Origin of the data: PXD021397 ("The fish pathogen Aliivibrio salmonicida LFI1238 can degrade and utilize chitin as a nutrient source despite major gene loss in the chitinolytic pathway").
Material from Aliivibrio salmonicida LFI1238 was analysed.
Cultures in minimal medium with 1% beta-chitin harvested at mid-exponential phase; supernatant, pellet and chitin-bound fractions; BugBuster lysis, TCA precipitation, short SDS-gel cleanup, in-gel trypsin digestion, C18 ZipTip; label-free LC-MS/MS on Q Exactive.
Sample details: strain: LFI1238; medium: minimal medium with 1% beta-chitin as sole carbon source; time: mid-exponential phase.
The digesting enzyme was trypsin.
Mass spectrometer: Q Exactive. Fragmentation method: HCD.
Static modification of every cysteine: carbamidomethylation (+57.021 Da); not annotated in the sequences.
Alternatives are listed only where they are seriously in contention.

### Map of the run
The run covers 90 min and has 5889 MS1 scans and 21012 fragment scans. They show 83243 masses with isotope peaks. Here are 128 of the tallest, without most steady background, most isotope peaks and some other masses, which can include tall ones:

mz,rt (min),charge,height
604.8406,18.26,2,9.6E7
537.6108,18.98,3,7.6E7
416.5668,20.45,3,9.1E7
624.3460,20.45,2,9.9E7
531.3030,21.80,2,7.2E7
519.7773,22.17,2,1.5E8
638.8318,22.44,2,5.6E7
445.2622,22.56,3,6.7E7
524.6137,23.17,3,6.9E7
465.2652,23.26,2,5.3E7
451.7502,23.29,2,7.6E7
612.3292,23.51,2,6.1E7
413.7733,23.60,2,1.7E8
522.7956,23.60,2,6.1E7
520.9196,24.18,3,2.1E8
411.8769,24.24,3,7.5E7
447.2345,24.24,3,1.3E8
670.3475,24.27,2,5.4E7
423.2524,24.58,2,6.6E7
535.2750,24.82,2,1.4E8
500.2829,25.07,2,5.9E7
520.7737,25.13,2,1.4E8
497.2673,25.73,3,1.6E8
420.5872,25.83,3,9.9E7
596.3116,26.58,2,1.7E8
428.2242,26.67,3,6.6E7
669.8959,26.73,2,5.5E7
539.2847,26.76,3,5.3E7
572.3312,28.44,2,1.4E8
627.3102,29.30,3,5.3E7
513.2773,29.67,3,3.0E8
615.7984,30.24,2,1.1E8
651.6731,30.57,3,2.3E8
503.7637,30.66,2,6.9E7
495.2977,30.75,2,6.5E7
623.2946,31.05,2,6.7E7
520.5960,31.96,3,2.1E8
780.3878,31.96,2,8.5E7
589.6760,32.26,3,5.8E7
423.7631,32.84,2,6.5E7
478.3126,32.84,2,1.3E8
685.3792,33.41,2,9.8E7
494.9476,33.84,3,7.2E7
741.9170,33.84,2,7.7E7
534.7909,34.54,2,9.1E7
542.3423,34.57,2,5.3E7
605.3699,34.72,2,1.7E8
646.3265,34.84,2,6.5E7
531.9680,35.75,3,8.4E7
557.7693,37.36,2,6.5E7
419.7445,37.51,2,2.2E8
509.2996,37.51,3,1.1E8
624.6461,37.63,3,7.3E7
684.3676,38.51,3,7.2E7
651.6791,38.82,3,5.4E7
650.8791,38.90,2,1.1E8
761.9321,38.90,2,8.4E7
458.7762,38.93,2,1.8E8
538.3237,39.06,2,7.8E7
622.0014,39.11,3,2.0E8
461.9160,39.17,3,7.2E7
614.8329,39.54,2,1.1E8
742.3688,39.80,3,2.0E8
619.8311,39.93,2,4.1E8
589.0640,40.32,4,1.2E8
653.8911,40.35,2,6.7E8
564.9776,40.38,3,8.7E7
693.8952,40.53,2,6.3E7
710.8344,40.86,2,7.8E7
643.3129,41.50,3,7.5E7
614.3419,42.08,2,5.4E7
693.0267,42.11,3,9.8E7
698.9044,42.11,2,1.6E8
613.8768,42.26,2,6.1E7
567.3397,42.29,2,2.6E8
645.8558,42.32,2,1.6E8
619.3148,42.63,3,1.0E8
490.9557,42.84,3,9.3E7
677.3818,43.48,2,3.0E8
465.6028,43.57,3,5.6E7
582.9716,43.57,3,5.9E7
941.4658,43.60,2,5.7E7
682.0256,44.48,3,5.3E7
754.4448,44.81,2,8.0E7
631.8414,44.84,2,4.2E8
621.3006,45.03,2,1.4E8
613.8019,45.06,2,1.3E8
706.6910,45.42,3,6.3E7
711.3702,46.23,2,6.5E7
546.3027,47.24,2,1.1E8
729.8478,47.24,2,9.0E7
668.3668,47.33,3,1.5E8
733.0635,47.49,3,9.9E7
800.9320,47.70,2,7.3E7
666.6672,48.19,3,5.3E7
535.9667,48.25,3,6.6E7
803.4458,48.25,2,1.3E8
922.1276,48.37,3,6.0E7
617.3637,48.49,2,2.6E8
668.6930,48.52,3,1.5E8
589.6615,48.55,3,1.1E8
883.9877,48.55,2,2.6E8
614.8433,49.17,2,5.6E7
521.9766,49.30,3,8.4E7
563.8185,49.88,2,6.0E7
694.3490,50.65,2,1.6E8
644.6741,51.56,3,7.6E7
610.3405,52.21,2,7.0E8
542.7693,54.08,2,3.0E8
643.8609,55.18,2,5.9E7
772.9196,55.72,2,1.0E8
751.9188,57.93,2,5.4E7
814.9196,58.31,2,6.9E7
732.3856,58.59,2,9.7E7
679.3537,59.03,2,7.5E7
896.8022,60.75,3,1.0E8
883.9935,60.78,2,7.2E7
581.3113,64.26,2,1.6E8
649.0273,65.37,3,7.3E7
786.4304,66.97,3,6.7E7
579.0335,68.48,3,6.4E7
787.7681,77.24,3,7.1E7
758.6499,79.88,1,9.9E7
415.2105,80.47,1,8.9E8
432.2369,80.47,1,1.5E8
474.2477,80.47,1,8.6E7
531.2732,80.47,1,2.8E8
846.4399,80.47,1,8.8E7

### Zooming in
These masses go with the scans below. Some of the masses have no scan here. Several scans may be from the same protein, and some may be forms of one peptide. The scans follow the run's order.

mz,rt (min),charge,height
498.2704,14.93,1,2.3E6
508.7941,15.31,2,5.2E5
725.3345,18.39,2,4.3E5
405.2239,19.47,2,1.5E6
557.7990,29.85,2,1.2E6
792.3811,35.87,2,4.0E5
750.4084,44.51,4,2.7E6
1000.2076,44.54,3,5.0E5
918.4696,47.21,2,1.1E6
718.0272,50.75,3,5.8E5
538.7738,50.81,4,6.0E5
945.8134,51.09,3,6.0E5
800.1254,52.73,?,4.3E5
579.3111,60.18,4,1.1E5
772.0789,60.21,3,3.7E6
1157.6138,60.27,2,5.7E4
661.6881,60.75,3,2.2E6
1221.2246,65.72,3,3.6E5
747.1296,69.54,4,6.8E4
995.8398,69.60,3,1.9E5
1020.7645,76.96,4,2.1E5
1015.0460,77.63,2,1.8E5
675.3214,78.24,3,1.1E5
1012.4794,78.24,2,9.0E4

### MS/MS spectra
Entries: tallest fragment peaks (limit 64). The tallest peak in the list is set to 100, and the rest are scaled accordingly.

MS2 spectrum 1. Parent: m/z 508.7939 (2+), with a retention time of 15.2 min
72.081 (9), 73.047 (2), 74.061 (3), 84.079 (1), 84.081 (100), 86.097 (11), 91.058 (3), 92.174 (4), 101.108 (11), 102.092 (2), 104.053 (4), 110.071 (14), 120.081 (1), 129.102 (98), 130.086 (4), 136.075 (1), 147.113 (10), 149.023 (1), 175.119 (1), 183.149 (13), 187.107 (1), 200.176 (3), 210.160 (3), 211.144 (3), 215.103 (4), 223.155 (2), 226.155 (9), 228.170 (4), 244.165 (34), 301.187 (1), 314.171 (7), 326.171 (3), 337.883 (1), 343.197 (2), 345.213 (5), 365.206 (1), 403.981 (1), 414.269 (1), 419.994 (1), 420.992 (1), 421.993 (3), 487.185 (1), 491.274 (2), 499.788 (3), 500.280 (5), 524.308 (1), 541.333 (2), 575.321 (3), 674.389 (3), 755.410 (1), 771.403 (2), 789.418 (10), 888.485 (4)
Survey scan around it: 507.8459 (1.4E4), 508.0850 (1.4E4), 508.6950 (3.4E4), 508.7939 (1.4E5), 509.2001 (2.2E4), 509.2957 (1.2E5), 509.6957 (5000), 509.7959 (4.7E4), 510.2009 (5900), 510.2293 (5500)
Sequence: KVDVVMTPK
Reliability: 99%
Ion assignments:
- 72.081: imm. V
- 74.061: imm. T
- 84.081: imm. K-NH3
- 101.108: a1
- 104.053: imm. M
- 129.102: y1-H2O
- 130.086: y1-NH3
- 147.113: y1
- 200.176: a2
- 210.160: b2-H2O
- 211.144: b2-NH3
- 226.155: y2-H2O
- 228.170: b2
- 244.165: y2
- 314.171: int(VDV)
- 326.171: b3-NH3
- 343.197: b3
- 345.213: y3
- 499.788: precursor-H2O^2+
- 500.280: precursor-NH3^2+
- 524.308: b5-NH3
- 541.333: b5
- 575.321: y5
- 674.389: y6
- 755.410: b7-H2O
- 771.403: y7-H2O
- 789.418: y7
- 888.485: y8

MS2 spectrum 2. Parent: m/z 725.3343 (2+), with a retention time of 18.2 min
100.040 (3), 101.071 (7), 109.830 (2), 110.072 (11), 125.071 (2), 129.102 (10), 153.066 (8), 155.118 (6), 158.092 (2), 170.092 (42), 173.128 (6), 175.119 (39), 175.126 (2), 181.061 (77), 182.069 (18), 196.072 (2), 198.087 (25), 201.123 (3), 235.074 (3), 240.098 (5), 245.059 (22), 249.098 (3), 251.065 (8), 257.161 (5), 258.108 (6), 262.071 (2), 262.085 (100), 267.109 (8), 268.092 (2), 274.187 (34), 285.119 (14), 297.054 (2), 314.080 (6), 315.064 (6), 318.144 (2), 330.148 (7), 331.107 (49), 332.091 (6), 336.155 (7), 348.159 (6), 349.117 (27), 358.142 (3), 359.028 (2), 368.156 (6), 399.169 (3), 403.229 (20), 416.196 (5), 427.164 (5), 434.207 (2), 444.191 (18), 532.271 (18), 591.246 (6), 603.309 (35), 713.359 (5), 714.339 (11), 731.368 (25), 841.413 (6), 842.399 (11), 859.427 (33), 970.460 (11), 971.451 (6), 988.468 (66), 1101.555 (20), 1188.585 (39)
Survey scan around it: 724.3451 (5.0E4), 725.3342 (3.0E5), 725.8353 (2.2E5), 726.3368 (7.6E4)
Sequence: NM(+15.99)SIEQQAEEVR
Reliability: 99%
Ion assignments:
- 101.071: imm. Q
- 158.092: y1-NH3
- 173.128: int(SI-CO)
- 175.119: y1
- 198.087: b2-CH4SO
- 201.123: int(SI)
- 235.074: int(M(+15.99)S)
- 240.098: int(EQ-H2O)
- 245.059: b2-NH3
- 257.161: y2-NH3
- 258.108: int(EQ)
- 262.085: b2
- 274.187: y2
- 285.119: b3-CH4SO
- 330.148: int(M(+15.99)SI-H2O)
- 331.107: b3-H2O
- 332.091: b3-NH3
- 348.159: int(M(+15.99)SI)
- 349.117: b3
- 403.229: y3
- 444.191: b4-H2O
- 532.271: y4
- 591.246: b5
- 603.309: y5
- 713.359: y6-H2O
- 714.339: y6-NH3
- 731.368: y6
- 841.413: y7-H2O
- 842.399: y7-NH3
- 859.427: y7
- 970.460: y8-H2O
- 988.468: y8
- 1101.555: y9
- 1188.585: y10

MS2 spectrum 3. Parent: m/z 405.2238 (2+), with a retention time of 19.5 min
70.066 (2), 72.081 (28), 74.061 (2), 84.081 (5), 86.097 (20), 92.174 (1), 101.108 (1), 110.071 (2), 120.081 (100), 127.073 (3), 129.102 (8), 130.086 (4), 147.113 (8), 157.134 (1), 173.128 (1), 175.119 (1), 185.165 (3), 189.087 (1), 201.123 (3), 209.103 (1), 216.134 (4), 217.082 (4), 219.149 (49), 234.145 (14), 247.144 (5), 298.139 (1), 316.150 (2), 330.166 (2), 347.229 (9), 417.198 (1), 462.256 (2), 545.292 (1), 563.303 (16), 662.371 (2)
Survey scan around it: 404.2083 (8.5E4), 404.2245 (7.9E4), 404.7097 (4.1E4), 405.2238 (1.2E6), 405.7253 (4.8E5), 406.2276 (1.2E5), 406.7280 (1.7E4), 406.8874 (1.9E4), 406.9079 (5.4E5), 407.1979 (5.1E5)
Sequence: FVTDLSK
Reliability: 99%
Ion assignments:
- 72.081: imm. V
- 74.061: imm. T
- 84.081: imm. K-NH3
- 86.097: imm. L/I
- 101.108: imm. K
- 120.081: imm. F
- 129.102: y1-H2O
- 130.086: y1-NH3
- 147.113: y1
- 173.128: int(VT-CO)
- 189.087: int(TD-CO)
- 201.123: int(VT)
- 216.134: y2-H2O
- 217.082: int(TD)
- 219.149: a2
- 234.145: y2
- 247.144: b2
- 298.139: int(VTD-H2O)
- 316.150: int(VTD)
- 330.166: int(TDL)
- 347.229: y3
- 417.198: int(TDLS)
- 462.256: y4
- 545.292: y5-H2O
- 563.303: y5
- 662.371: y6

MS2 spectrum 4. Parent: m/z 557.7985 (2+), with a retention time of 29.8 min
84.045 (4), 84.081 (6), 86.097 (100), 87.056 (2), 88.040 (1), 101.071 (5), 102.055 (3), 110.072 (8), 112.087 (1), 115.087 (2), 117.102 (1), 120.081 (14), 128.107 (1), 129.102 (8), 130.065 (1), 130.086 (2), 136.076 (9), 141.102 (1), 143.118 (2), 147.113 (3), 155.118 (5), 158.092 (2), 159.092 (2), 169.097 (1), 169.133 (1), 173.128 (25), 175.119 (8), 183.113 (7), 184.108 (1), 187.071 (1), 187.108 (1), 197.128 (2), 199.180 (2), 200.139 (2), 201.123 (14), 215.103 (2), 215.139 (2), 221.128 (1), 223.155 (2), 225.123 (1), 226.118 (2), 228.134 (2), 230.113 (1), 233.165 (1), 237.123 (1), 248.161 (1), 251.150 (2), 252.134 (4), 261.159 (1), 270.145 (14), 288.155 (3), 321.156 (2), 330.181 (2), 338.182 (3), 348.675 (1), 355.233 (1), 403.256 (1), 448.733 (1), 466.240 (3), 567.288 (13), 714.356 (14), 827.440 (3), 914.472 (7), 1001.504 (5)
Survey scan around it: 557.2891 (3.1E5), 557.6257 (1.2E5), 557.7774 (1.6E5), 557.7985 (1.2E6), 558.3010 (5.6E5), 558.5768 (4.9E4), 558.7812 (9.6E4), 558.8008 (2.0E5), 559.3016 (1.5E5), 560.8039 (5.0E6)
Sequence: ISSLFTQYR
Reliability: 99%
Ion assignments:
- 84.045: imm. Q-NH3
- 86.097: imm. L/I
- 101.071: imm. Q
- 112.087: imm. R-NH3
- 120.081: imm. F
- 136.076: imm. Y
- 158.092: y1-NH3
- 173.128: a2
- 175.119: y1
- 183.113: b2-H2O
- 201.123: b2
- 230.113: int(TQ)
- 233.165: int(LF-CO)
- 261.159: int(LF)
- 270.145: b3-H2O
- 288.155: b3
- 321.156: y2-NH3
- 338.182: y2
- 348.675: y5-H2O^2+
- 448.733: y7-H2O^2+
- 466.240: y3
- 567.288: y4
- 714.356: y5
- 827.440: y6
- 914.472: y7
- 1001.504: y8

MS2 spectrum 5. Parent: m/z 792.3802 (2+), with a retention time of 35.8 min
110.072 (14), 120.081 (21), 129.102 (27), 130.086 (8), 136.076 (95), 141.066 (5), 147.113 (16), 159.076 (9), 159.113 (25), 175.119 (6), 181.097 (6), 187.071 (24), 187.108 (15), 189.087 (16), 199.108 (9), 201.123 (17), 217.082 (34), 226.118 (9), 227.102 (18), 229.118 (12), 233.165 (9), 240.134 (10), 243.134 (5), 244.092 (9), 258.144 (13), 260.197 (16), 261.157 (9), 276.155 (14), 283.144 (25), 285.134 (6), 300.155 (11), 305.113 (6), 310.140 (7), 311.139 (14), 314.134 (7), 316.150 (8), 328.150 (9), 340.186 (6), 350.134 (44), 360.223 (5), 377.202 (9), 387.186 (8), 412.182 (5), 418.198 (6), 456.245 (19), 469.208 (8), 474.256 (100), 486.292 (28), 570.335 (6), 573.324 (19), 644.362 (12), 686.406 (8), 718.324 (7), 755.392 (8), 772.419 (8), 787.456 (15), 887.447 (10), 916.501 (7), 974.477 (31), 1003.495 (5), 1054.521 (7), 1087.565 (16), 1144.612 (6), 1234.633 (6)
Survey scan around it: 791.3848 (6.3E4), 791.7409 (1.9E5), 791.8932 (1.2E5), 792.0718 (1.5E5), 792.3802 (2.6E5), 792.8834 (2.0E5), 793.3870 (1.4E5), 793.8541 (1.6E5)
Sequence: GEYFLSDQGLPTEK
Reliability: 99%
Ion assignments:
- 120.081: imm. F
- 129.102: y1-H2O
- 130.086: y1-NH3
- 136.076: imm. Y
- 147.113: y1
- 159.076: a2
- 181.097: int(PT-H2O)
- 187.071: b2
- 199.108: int(PT)
- 201.123: int(LS)
- 244.092: int(DQ)
- 258.144: y2-H2O
- 276.155: y2
- 283.144: int(YF-CO)
- 310.140: int(PTE-H2O)
- 311.139: int(YF)
- 316.150: int(LSD)
- 328.150: int(PTE)
- 350.134: b3
- 377.202: y3
- 456.245: y4-H2O
- 474.256: y4
- 644.362: y6
- 755.392: y7-NH3
- 772.419: y7
- 887.447: y8
- 974.477: y9
- 1087.565: y10
- 1234.633: y11

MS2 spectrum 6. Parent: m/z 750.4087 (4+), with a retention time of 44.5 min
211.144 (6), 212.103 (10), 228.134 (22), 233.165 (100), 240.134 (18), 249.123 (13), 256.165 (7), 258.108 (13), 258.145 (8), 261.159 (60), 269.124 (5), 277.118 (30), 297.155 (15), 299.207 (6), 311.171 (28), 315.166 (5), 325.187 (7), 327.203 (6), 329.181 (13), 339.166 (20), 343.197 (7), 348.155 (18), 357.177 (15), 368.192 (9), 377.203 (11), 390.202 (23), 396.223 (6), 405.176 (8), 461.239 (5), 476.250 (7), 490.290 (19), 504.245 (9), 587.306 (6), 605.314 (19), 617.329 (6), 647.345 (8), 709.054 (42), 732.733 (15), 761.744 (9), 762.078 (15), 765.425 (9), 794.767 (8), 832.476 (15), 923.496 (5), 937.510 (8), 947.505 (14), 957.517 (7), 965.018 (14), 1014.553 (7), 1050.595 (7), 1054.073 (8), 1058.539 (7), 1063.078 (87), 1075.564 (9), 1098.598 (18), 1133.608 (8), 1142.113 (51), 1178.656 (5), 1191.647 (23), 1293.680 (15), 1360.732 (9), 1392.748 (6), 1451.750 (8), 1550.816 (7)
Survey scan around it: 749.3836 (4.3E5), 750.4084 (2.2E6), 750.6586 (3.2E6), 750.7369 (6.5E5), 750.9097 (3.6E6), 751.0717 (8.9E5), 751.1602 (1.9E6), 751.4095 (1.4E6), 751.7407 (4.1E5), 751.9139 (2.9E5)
Sequence: IFEAGVVSAPVTVRPDATIQDVKDLTEK
Reliability: 99%
Ion assignments:
- 228.134: int(AGV)
- 233.165: a2
- 249.123: int(FE-CO)
- 256.165: int(GVV)
- 258.108: int(EAG)
- 258.145: y2-H2O
- 261.159: b2
- 277.118: int(FE)
- 325.187: int(TIQ-H2O)
- 327.203: int(AGVV)
- 343.197: int(TIQ)
- 348.155: int(FEA)
- 357.177: int(IQD)
- 377.203: y3
- 390.202: b3
- 405.176: int(FEAG)
- 461.239: b4
- 490.290: y4
- 587.306: y5-H2O
- 605.314: y5
- 617.329: b6
- 709.054: y19^3+
- 732.733: y20^3+
- 761.744: y21^3+
- 762.078: y21^3+ isotope
- 794.767: y22^3+
- 832.476: y7
- 947.505: y8
- 965.018: y17^2+
- 1014.553: y18^2+
- 1054.073: y19-H2O^2+
- 1058.539: y9-NH3
- 1063.078: y19^2+
- 1075.564: y9
- 1098.598: y20^2+
- 1133.608: b22^2+
- 1142.113: y21^2+
- 1191.647: y22^2+
- 1360.732: y12

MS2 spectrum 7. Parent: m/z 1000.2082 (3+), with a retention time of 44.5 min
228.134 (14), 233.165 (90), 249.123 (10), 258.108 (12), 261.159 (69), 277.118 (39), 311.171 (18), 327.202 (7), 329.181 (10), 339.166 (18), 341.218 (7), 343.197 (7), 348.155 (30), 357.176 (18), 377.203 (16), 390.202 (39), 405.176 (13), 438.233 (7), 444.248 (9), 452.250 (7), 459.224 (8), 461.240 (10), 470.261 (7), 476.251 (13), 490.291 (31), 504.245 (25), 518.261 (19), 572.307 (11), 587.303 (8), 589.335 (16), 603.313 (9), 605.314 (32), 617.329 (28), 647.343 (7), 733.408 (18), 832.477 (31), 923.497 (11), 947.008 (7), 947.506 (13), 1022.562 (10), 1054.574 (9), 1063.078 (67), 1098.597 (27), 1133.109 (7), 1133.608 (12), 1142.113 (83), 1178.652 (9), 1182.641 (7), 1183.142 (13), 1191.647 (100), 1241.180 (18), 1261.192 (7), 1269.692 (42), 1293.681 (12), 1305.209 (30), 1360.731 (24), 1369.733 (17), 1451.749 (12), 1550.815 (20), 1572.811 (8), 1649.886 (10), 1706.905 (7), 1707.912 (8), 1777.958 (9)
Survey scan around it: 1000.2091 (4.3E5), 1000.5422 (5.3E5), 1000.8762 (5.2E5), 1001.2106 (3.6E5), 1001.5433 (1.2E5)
The same neutral mass as scan 6, at another charge and at about the same time. The peaks in common include that scan's y5, y7, y8, y12, y19^2+, y20^2+, y21^2+ and y22^2+.
Sequence: IFEAGVVSAPVTVRPDATIQDVKDLTEK
Reliability: 99%
Ion assignments:
- 228.134: int(AGV)
- 233.165: a2
- 249.123: int(FE-CO)
- 258.108: int(EAG)
- 261.159: b2
- 277.118: int(FE)
- 327.202: int(AGVV)
- 343.197: int(TIQ)
- 348.155: int(FEA)
- 357.176: int(IQD)
- 377.203: y3
- 390.202: b3
- 405.176: int(FEAG)
- 461.240: b4
- 490.291: y4
- 518.261: b5
- 587.303: y5-H2O
- 589.335: a6
- 605.314: y5
- 617.329: b6
- 733.408: y6
- 832.477: y7
- 947.506: y8
- 1054.574: y19-NH3^2+
- 1063.078: y19^2+
- 1098.597: y20^2+
- 1133.109: y21-H2O^2+
- 1133.608: b22^2+
- 1142.113: y21^2+
- 1182.641: y22-H2O^2+
- 1183.142: y22-NH3^2+
- 1191.647: y22^2+
- 1241.180: y23^2+
- 1269.692: y24^2+
- 1305.209: y25^2+
- 1360.731: y12
- 1369.733: y26^2+
- 1572.811: y14

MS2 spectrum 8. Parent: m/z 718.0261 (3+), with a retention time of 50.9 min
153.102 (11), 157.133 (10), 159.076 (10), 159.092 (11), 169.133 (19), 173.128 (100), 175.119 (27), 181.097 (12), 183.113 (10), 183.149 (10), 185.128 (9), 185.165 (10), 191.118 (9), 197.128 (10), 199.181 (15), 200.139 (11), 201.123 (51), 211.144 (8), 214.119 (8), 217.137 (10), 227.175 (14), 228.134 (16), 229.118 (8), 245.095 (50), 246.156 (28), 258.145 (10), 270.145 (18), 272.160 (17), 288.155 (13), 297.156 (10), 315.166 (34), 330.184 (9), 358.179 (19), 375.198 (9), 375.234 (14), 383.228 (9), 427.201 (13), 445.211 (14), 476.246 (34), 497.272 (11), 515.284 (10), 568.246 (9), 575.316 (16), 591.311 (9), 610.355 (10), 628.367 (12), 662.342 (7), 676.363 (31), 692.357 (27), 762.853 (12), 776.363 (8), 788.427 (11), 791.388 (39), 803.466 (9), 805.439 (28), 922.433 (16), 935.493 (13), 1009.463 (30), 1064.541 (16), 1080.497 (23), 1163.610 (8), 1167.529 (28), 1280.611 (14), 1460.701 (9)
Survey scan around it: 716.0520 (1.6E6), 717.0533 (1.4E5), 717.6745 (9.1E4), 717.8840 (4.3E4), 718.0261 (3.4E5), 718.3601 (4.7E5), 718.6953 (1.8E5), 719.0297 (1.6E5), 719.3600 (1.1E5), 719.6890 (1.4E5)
Sequence: SISLNIPM(+15.99)ISASMDTVTEAR
Reliability: 99%
Ion assignments:
- 159.076: int(SA)
- 173.128: a2
- 175.119: y1
- 183.113: b2-H2O
- 183.149: int(IP-CO)
- 200.139: int(LN-CO)
- 201.123: b2
- 211.144: int(IP)
- 228.134: int(LN)
- 245.095: int(PM(+15.99))
- 246.156: y2
- 270.145: b3-H2O
- 272.160: int(ISA)
- 288.155: b3
- 297.156: int(SLN-H2O)
- 315.166: int(SLN)
- 358.179: int(IPM(+15.99))
- 375.198: y3
- 383.228: b4-H2O
- 445.211: int(PM(+15.99)IS)
- 476.246: y4
- 497.272: b5-H2O
- 515.284: b5
- 575.316: y5
- 610.355: b6-H2O
- 628.367: b6
- 676.363: y6
- 762.853: y14^2+
- 791.388: y7
- 922.433: y8
- 1009.463: y9
- 1080.497: y10
- 1167.529: y11
- 1280.611: y12
- 1460.701: y14-CH4SO

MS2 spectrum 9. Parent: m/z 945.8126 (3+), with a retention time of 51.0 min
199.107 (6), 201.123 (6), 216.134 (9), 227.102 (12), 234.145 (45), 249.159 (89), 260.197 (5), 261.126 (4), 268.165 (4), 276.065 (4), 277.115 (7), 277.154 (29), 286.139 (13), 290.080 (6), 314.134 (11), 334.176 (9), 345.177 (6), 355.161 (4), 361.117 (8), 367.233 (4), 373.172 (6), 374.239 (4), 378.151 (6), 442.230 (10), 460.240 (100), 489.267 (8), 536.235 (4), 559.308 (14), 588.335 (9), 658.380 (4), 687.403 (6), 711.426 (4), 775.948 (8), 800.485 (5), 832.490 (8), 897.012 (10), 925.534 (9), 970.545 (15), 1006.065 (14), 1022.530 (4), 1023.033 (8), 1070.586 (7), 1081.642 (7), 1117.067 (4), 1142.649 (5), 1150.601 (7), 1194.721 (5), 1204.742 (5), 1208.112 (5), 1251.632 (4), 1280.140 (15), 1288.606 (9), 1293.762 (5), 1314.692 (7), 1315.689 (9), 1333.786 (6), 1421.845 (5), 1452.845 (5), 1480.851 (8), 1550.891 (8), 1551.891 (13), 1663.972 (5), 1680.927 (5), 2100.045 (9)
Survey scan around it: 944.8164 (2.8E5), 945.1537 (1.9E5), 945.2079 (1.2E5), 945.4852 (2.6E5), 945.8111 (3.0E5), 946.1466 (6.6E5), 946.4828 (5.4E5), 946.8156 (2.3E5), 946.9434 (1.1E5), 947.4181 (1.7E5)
Sequence: YLGSDCEAFEIEQVIRPAVVVPESK
Reliability: 99%
Ion assignments:
- 199.107: int(PE-CO)
- 216.134: y2-H2O
- 227.102: int(PE)
- 234.145: y2
- 249.159: a2
- 268.165: int(PAV)
- 276.065: int(DC)
- 277.154: b2
- 290.080: int(CE)
- 314.134: int(PES)
- 334.176: b3
- 345.177: y3-H2O
- 361.117: int(CEA)
- 367.233: int(PAVV)
- 373.172: int(LGSD)
- 442.230: y4-H2O
- 460.240: y4
- 536.235: b5
- 559.308: y5
- 658.380: y6
- 711.426: y13^2+
- 775.948: y14^2+
- 832.490: y15^2+
- 897.012: y16^2+
- 925.534: y9
- 970.545: y17^2+
- 1006.065: y18^2+
- 1070.586: y19^2+
- 1081.642: y10
- 1150.601: y20^2+
- 1194.721: y11
- 1208.112: y21^2+
- 1251.632: y22^2+
- 1280.140: y23^2+
- 1421.845: y13
- 1550.891: y14
- 1551.891: y14 isotope
- 1663.972: y15

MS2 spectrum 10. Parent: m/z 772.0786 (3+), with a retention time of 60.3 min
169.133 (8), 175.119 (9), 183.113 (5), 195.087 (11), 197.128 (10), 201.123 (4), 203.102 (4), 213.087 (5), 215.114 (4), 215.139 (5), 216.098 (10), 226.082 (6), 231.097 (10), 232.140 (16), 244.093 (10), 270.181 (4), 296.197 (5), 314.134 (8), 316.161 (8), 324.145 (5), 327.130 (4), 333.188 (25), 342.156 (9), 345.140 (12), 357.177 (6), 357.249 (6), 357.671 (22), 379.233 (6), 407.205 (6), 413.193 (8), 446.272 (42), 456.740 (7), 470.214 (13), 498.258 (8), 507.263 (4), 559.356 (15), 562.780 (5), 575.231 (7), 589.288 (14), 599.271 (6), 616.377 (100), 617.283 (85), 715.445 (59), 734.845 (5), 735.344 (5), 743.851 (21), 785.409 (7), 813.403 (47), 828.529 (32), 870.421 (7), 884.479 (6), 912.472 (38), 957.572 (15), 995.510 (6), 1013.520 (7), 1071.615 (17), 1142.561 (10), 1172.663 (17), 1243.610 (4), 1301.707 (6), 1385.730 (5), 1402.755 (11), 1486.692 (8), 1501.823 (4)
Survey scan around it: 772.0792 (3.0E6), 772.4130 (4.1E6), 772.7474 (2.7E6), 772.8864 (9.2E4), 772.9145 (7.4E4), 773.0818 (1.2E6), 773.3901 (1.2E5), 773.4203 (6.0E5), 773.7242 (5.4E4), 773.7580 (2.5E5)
Sequence: HGFAGFPVVTETNELVGIITGR
Reliability: 99%
Ion assignments:
- 169.133: int(PV-CO)
- 175.119: y1
- 183.113: int(VT-H2O)
- 195.087: b2
- 197.128: int(PV)
- 201.123: int(VT)
- 203.102: int(TE-CO)
- 213.087: int(TE-H2O)
- 215.114: y2-NH3
- 215.139: int(IT)
- 216.098: int(TN)
- 226.082: int(NE-H2O)
- 231.097: int(TE)
- 232.140: y2
- 244.093: int(NE)
- 270.181: int(LVG)
- 296.197: int(PVV)
- 316.161: y3-NH3
- 324.145: b3-H2O
- 327.130: int(ETN-H2O)
- 333.188: y3
- 342.156: b3
- 345.140: int(ETN)
- 357.177: int(NEL)
- 357.671: b7^2+
- 407.205: b8^2+
- 413.193: b4
- 446.272: y4
- 456.740: b9^2+
- 470.214: b5
- 498.258: b10-H2O^2+
- 507.263: b10^2+
- 559.356: y5
- 562.780: b11-H2O^2+
- 589.288: a6
- 599.271: b6-H2O
- 616.377: y6
- 617.283: b6
- 715.445: y7
- 734.845: b14-H2O^2+
- 735.344: b14-NH3^2+
- 743.851: b14^2+
- 785.409: a8
- 813.403: b8
- 828.529: y8
- 884.479: a9
- 912.472: b9
- 957.572: y9
- 995.510: b10-H2O
- 1013.520: b10
- 1071.615: y10
- 1142.561: b11
- 1172.663: y11
- 1243.610: b12
- 1301.707: y12
- 1385.730: y13-NH3
- 1402.755: y13
- 1486.692: b14
- 1501.823: y14

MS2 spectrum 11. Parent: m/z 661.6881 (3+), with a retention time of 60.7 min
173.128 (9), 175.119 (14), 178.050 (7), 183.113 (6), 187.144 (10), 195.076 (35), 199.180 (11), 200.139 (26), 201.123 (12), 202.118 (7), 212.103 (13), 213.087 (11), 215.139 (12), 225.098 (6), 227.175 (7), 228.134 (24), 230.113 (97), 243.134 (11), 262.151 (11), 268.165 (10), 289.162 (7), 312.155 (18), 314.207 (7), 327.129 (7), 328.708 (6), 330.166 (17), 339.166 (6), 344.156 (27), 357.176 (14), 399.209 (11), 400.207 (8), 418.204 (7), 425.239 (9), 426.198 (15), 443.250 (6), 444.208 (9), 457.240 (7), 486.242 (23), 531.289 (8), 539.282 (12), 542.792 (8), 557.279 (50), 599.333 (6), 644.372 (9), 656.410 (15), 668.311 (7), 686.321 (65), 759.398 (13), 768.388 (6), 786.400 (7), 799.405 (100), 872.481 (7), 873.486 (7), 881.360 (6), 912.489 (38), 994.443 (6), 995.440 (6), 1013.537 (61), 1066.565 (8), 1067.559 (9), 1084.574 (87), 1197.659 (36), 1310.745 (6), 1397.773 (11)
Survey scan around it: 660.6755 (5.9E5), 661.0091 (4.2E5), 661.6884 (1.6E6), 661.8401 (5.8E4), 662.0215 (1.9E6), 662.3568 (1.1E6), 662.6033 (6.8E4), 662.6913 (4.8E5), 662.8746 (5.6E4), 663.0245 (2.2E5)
Sequence: TQNLESLIATIIEASHSR
Reliability: 99%
Ion assignments:
- 173.128: int(SL-CO)
- 175.119: y1
- 183.113: int(SL-H2O)
- 187.144: int(TI-CO)
- 199.180: int(LI-CO)
- 200.139: int(NL-CO)
- 201.123: int(SL)
- 202.118: a2
- 212.103: b2-H2O
- 213.087: b2-NH3
- 215.139: int(TI)
- 225.098: int(SH)
- 227.175: int(LI)
- 228.134: int(NL)
- 230.113: b2
- 243.134: int(LE)
- 262.151: y2
- 312.155: int(LES-H2O)
- 314.207: int(SLI)
- 327.129: b3-NH3
- 330.166: int(LES)
- 339.166: int(NLE-H2O)
- 344.156: b3
- 357.176: int(NLE)
- 399.209: y3
- 400.207: y7^2+
- 443.250: int(LESL)
- 444.208: int(NLES)
- 457.240: b4
- 486.242: y4
- 542.792: y10^2+
- 557.279: y5
- 599.333: y11^2+
- 668.311: y6-H2O
- 686.321: y6
- 768.388: b7-H2O
- 786.400: b7
- 799.405: y7
- 912.489: y8
- 1013.537: y9
- 1066.565: y10-H2O
- 1067.559: y10-H2O isotope
- 1084.574: y10
- 1197.659: y11
- 1310.745: y12
- 1397.773: y13
Likely also present: NPPQGEEELLLDLLENR [z=3] - y2 289.162, y3 418.204, y4 531.289, y5 644.372, y6 759.398, y7 872.481, b8 881.360, b9 994.443

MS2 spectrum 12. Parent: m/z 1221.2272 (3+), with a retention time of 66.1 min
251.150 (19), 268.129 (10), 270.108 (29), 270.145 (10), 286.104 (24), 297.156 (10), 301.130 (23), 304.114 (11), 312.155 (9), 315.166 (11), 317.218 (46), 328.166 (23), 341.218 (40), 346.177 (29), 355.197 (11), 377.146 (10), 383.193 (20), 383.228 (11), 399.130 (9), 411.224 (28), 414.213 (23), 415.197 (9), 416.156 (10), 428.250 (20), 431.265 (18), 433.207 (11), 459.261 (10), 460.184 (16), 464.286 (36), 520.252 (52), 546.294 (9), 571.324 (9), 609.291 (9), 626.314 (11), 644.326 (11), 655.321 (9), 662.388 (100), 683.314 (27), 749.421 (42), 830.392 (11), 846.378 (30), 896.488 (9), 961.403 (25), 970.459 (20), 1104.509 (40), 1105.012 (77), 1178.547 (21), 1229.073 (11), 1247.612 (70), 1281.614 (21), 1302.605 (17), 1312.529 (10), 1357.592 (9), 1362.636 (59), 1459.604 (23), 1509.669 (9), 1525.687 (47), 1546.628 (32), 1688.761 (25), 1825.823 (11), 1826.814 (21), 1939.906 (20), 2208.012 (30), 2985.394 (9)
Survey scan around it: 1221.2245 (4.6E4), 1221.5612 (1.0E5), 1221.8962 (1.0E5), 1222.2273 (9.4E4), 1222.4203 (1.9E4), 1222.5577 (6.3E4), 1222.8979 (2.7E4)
Sequence: not identified

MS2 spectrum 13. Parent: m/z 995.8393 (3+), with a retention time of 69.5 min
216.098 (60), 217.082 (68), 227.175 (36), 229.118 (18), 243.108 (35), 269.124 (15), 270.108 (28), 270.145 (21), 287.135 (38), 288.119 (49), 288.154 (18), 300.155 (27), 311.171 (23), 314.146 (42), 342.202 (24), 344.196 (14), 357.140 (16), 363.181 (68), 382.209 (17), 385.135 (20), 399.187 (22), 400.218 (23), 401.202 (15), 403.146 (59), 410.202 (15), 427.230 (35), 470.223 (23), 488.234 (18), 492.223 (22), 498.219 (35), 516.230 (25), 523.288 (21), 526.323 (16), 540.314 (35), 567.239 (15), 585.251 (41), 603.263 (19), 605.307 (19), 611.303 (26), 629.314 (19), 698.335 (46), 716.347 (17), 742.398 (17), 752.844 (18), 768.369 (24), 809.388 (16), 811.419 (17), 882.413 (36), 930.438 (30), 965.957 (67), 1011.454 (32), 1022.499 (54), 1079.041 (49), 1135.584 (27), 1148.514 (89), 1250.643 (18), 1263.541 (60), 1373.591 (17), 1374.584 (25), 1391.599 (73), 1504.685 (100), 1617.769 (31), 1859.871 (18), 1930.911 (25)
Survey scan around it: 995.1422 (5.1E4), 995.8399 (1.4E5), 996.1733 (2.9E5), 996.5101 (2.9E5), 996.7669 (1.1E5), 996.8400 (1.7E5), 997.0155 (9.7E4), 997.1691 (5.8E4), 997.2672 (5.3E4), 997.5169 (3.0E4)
Sequence: SISEADLLLIANQIIQDHENYLEGMR
Reliability: 99%
Ion assignments:
- 217.082: int(SE)
- 227.175: int(LL)
- 229.118: int(DL)
- 243.108: int(NQ)
- 270.108: int(SEA-H2O)
- 270.145: b3-H2O
- 288.119: int(SEA)
- 288.154: b3
- 300.155: int(ADL)
- 314.146: int(ANQ)
- 342.202: int(DLL)
- 363.181: y3
- 399.187: b4-H2O
- 401.202: int(ISEA)
- 403.146: int(SEAD)
- 427.230: int(IANQ)
- 470.223: b5-H2O
- 488.234: b5
- 492.223: y4
- 585.251: b6-H2O
- 603.263: b6
- 605.307: y5
- 698.335: b7-H2O
- 716.347: b7
- 752.844: y12^2+
- 768.369: y6
- 809.388: y13^2+
- 811.419: b8-H2O
- 882.413: y7
- 930.438: y15^2+
- 965.957: y16^2+
- 1011.454: y8
- 1022.499: y17^2+
- 1079.041: y18^2+
- 1135.584: y19^2+
- 1148.514: y9
- 1263.541: y10
- 1373.591: y11-H2O
- 1374.584: y11-NH3
- 1391.599: y11
- 1504.685: y12
- 1617.769: y13
- 1859.871: y15
- 1930.911: y16

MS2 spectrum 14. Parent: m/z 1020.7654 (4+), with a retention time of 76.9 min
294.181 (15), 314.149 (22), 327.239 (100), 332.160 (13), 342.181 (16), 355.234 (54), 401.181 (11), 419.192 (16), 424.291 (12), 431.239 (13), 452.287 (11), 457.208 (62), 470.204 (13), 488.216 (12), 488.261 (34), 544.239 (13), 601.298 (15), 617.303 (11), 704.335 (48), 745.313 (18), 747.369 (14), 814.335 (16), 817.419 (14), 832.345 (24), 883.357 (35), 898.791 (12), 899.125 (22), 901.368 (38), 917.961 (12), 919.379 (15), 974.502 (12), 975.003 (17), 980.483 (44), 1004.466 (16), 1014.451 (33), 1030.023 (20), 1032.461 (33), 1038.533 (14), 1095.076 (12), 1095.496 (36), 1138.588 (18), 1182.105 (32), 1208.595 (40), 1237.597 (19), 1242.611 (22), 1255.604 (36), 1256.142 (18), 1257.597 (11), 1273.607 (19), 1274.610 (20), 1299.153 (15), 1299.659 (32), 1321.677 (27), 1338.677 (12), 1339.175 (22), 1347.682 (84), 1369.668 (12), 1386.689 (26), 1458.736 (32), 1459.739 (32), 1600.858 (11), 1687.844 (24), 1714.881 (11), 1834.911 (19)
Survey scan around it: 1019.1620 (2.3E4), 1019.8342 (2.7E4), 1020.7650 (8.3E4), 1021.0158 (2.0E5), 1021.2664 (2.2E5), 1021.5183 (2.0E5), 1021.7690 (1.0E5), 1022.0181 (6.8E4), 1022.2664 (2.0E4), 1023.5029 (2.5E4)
Sequence: LAGLPPFDSSNSSLPSFSSIQLFTQHLIDYISEGHFK
Reliability: 99%
Ion assignments:
- 294.181: y2
- 314.149: int(PSF-H2O)
- 327.239: a4
- 332.160: int(PSF)
- 342.181: int(PPF)
- 355.234: b4
- 419.192: int(PSFS)
- 424.291: a5
- 431.239: y3
- 452.287: b5
- 457.208: int(PPFD)
- 488.261: y4
- 544.239: int(PPFDS)
- 617.303: y5
- 704.335: y6
- 817.419: y7
- 898.791: y23^3+
- 899.125: y23^3+ isotope
- 917.961: y15^2+
- 974.502: y16^2+
- 975.003: y16^2+ isotope
- 980.483: y8
- 1030.023: y17-NH3^2+
- 1038.533: y17^2+
- 1095.076: y18^2+
- 1138.588: y19^2+
- 1182.105: y20^2+
- 1208.595: y10
- 1242.611: y33^3+
- 1255.604: b13-H2O
- 1273.607: b13
- 1274.610: b13 isotope
- 1299.153: y22^2+
- 1299.659: y22^2+ isotope
- 1321.677: y11
- 1338.677: y23-H2O^2+
- 1339.175: y23-NH3^2+
- 1347.682: y23^2+
- 1369.668: b14-NH3
- 1386.689: b14
- 1458.736: y12
- 1459.739: y12 isotope
- 1687.844: y14
- 1834.911: y15

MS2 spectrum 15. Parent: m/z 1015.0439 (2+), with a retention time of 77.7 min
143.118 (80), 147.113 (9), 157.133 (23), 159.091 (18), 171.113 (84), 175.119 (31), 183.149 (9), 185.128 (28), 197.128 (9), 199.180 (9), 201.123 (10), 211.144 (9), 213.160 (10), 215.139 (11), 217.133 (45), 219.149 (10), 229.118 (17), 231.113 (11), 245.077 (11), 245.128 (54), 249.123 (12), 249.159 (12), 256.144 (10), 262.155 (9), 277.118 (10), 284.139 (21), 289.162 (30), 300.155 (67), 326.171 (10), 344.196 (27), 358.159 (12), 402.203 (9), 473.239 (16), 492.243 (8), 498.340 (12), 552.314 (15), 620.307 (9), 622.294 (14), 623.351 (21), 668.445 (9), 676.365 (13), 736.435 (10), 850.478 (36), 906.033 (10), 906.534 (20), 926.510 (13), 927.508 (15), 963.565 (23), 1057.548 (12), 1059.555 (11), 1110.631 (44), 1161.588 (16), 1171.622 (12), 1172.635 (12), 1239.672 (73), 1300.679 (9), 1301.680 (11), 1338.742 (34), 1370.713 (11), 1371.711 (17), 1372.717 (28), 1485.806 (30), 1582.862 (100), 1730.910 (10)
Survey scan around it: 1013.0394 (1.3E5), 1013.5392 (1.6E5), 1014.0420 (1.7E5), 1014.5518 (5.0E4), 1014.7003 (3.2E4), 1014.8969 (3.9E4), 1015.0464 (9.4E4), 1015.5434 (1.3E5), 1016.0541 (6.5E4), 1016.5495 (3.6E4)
Sequence: GIEFPFVEFINLATLYR
Reliability: 99%
Ion assignments:
- 143.118: a2
- 157.133: int(LA-CO)
- 171.113: b2
- 175.119: y1
- 185.128: int(LA)
- 197.128: int(TL-H2O)
- 201.123: int(VE-CO)
- 215.139: int(TL)
- 217.133: int(FP-CO)
- 229.118: int(VE)
- 245.128: int(FP)
- 249.123: int(EF-CO)
- 277.118: int(EF)
- 300.155: b3
- 344.196: int(PFV)
- 473.239: int(PFVE)
- 552.314: y4
- 620.307: int(PFVEF)
- 623.351: y5
- 736.435: y6
- 850.478: y7
- 963.565: y8
- 1110.631: y9
- 1161.588: b10-H2O
- 1239.672: y10
- 1338.742: y11
- 1485.806: y12
- 1582.862: y13

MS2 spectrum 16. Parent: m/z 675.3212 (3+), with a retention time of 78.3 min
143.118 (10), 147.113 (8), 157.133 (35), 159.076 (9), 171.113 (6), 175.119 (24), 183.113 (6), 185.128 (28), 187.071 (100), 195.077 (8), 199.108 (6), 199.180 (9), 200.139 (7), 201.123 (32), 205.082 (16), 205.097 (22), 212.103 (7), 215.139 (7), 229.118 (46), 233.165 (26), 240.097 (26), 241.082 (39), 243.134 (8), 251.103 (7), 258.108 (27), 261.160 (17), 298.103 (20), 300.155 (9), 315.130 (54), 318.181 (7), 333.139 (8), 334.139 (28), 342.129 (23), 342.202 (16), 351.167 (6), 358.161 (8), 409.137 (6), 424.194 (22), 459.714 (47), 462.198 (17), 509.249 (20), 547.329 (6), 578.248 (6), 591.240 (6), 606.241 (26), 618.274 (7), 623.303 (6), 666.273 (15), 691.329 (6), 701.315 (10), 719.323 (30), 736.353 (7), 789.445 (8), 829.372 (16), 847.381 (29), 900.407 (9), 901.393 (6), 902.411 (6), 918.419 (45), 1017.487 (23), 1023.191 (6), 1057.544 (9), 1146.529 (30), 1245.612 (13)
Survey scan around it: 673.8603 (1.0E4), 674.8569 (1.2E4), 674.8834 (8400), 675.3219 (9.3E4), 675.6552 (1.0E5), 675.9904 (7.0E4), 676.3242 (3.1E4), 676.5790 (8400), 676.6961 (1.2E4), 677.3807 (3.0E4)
Sequence: TPEDYLQAVEVIFGEQEG
Reliability: 99%
Ion assignments:
- 171.113: a2
- 187.071: y2-H2O
- 199.108: b2
- 205.082: y2
- 300.155: a3
- 315.130: y3-H2O
- 318.181: int(IFG)
- 333.139: y3
- 334.139: int(FGE)
- 342.129: int(PED)
- 342.202: int(EVI)
- 462.198: int(FGEQ)
- 578.248: a5
- 606.241: b5
- 618.274: int(PEDYL)
- 666.273: y6
- 691.329: a6
- 701.315: b6-H2O
- 719.323: b6
- 829.372: b7-H2O
- 847.381: b7
- 900.407: b8-H2O
- 901.393: b8-NH3
- 918.419: b8
- 1017.487: b9
- 1146.529: b10

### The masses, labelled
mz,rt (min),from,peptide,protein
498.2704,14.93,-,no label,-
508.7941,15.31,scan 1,KVDVVMTPK,guaB
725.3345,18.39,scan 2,NM(+15.99)SIEQQAEEVR,guaB
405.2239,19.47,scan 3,FVTDLSK,guaB
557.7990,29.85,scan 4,ISSLFTQYR,DNA-binding transcriptional repressor CapW winged helix-turn-helix domain-containing protein (B6ET01)
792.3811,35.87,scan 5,GEYFLSDQGLPTEK,Protein YciN (B6EJI4)
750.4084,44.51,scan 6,IFEAGVVSAPVTVRPDATIQDVKDLTEK,guaB
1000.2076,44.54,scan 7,IFEAGVVSAPVTVRPDATIQDVKDLTEK,guaB
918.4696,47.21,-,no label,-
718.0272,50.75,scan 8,SISLNIPM(+15.99)ISASMDTVTEAR,guaB
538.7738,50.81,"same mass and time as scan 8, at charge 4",SISLNIPM(+15.99)ISASMDTVTEAR,guaB
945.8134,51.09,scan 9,YLGSDCEAFEIEQVIRPAVVVPESK,Magnesium and cobalt efflux protein CorC (B6EIN5)
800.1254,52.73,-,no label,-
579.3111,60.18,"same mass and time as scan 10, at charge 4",HGFAGFPVVTETNELVGIITGR,guaB
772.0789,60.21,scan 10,HGFAGFPVVTETNELVGIITGR,guaB
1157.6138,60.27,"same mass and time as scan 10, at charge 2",HGFAGFPVVTETNELVGIITGR,guaB
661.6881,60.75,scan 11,TQNLESLIATIIEASHSR,Magnesium and cobalt efflux protein CorC (B6EIN5)
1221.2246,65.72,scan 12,no label,-
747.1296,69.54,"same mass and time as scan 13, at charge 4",SISEADLLLIANQIIQDHENYLEGMR,Protein YciN (B6EJI4)
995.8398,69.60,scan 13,SISEADLLLIANQIIQDHENYLEGMR,Protein YciN (B6EJI4)
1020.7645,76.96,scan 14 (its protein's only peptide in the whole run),LAGLPPFDSSNSSLPSFSSIQLFTQHLIDYISEGHFK,Regulator of RNA polymerase sigma (70) subunit (B6ENC0) (rests on one peptide)
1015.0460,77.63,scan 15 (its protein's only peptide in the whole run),GIEFPFVEFINLATLYR,Exonuclease (B6ENL5) (rests on one peptide)
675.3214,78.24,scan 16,TPEDYLQAVEVIFGEQEG,DNA-binding transcriptional repressor CapW winged helix-turn-helix domain-containing protein (B6ET01)
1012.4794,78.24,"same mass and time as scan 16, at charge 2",TPEDYLQAVEVIFGEQEG,DNA-binding transcriptional repressor CapW winged helix-turn-helix domain-containing protein (B6ET01)

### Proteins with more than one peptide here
- Scans 1, 2, 3, 6, 7, 8 and 10: 6 peptides of Inosine-5'-monophosphate dehydrogenase (guaB, B6EGZ5). These scans cover residues 37-56, 73-84, 88-137 and 141-156 of its 487 residues.
- Scans 4 and 16: 2 peptides of DNA-binding transcriptional repressor CapW winged helix-turn-helix domain-containing protein (VSAL_p840_30, B6ET01). These scans cover residues 40-48 and 79-96 of its 96 residues.
- Scans 5 and 13: 2 peptides of Protein YciN (VSAL_I1162, B6EJI4). These scans cover residues 6-31 and 46-59 of its 81 residues.
- Scans 9 and 11: 2 peptides of Magnesium and cobalt efflux protein CorC (VSAL_I0993, B6EIN5). These scans cover residues 83-100 and 123-147 of its 291 residues.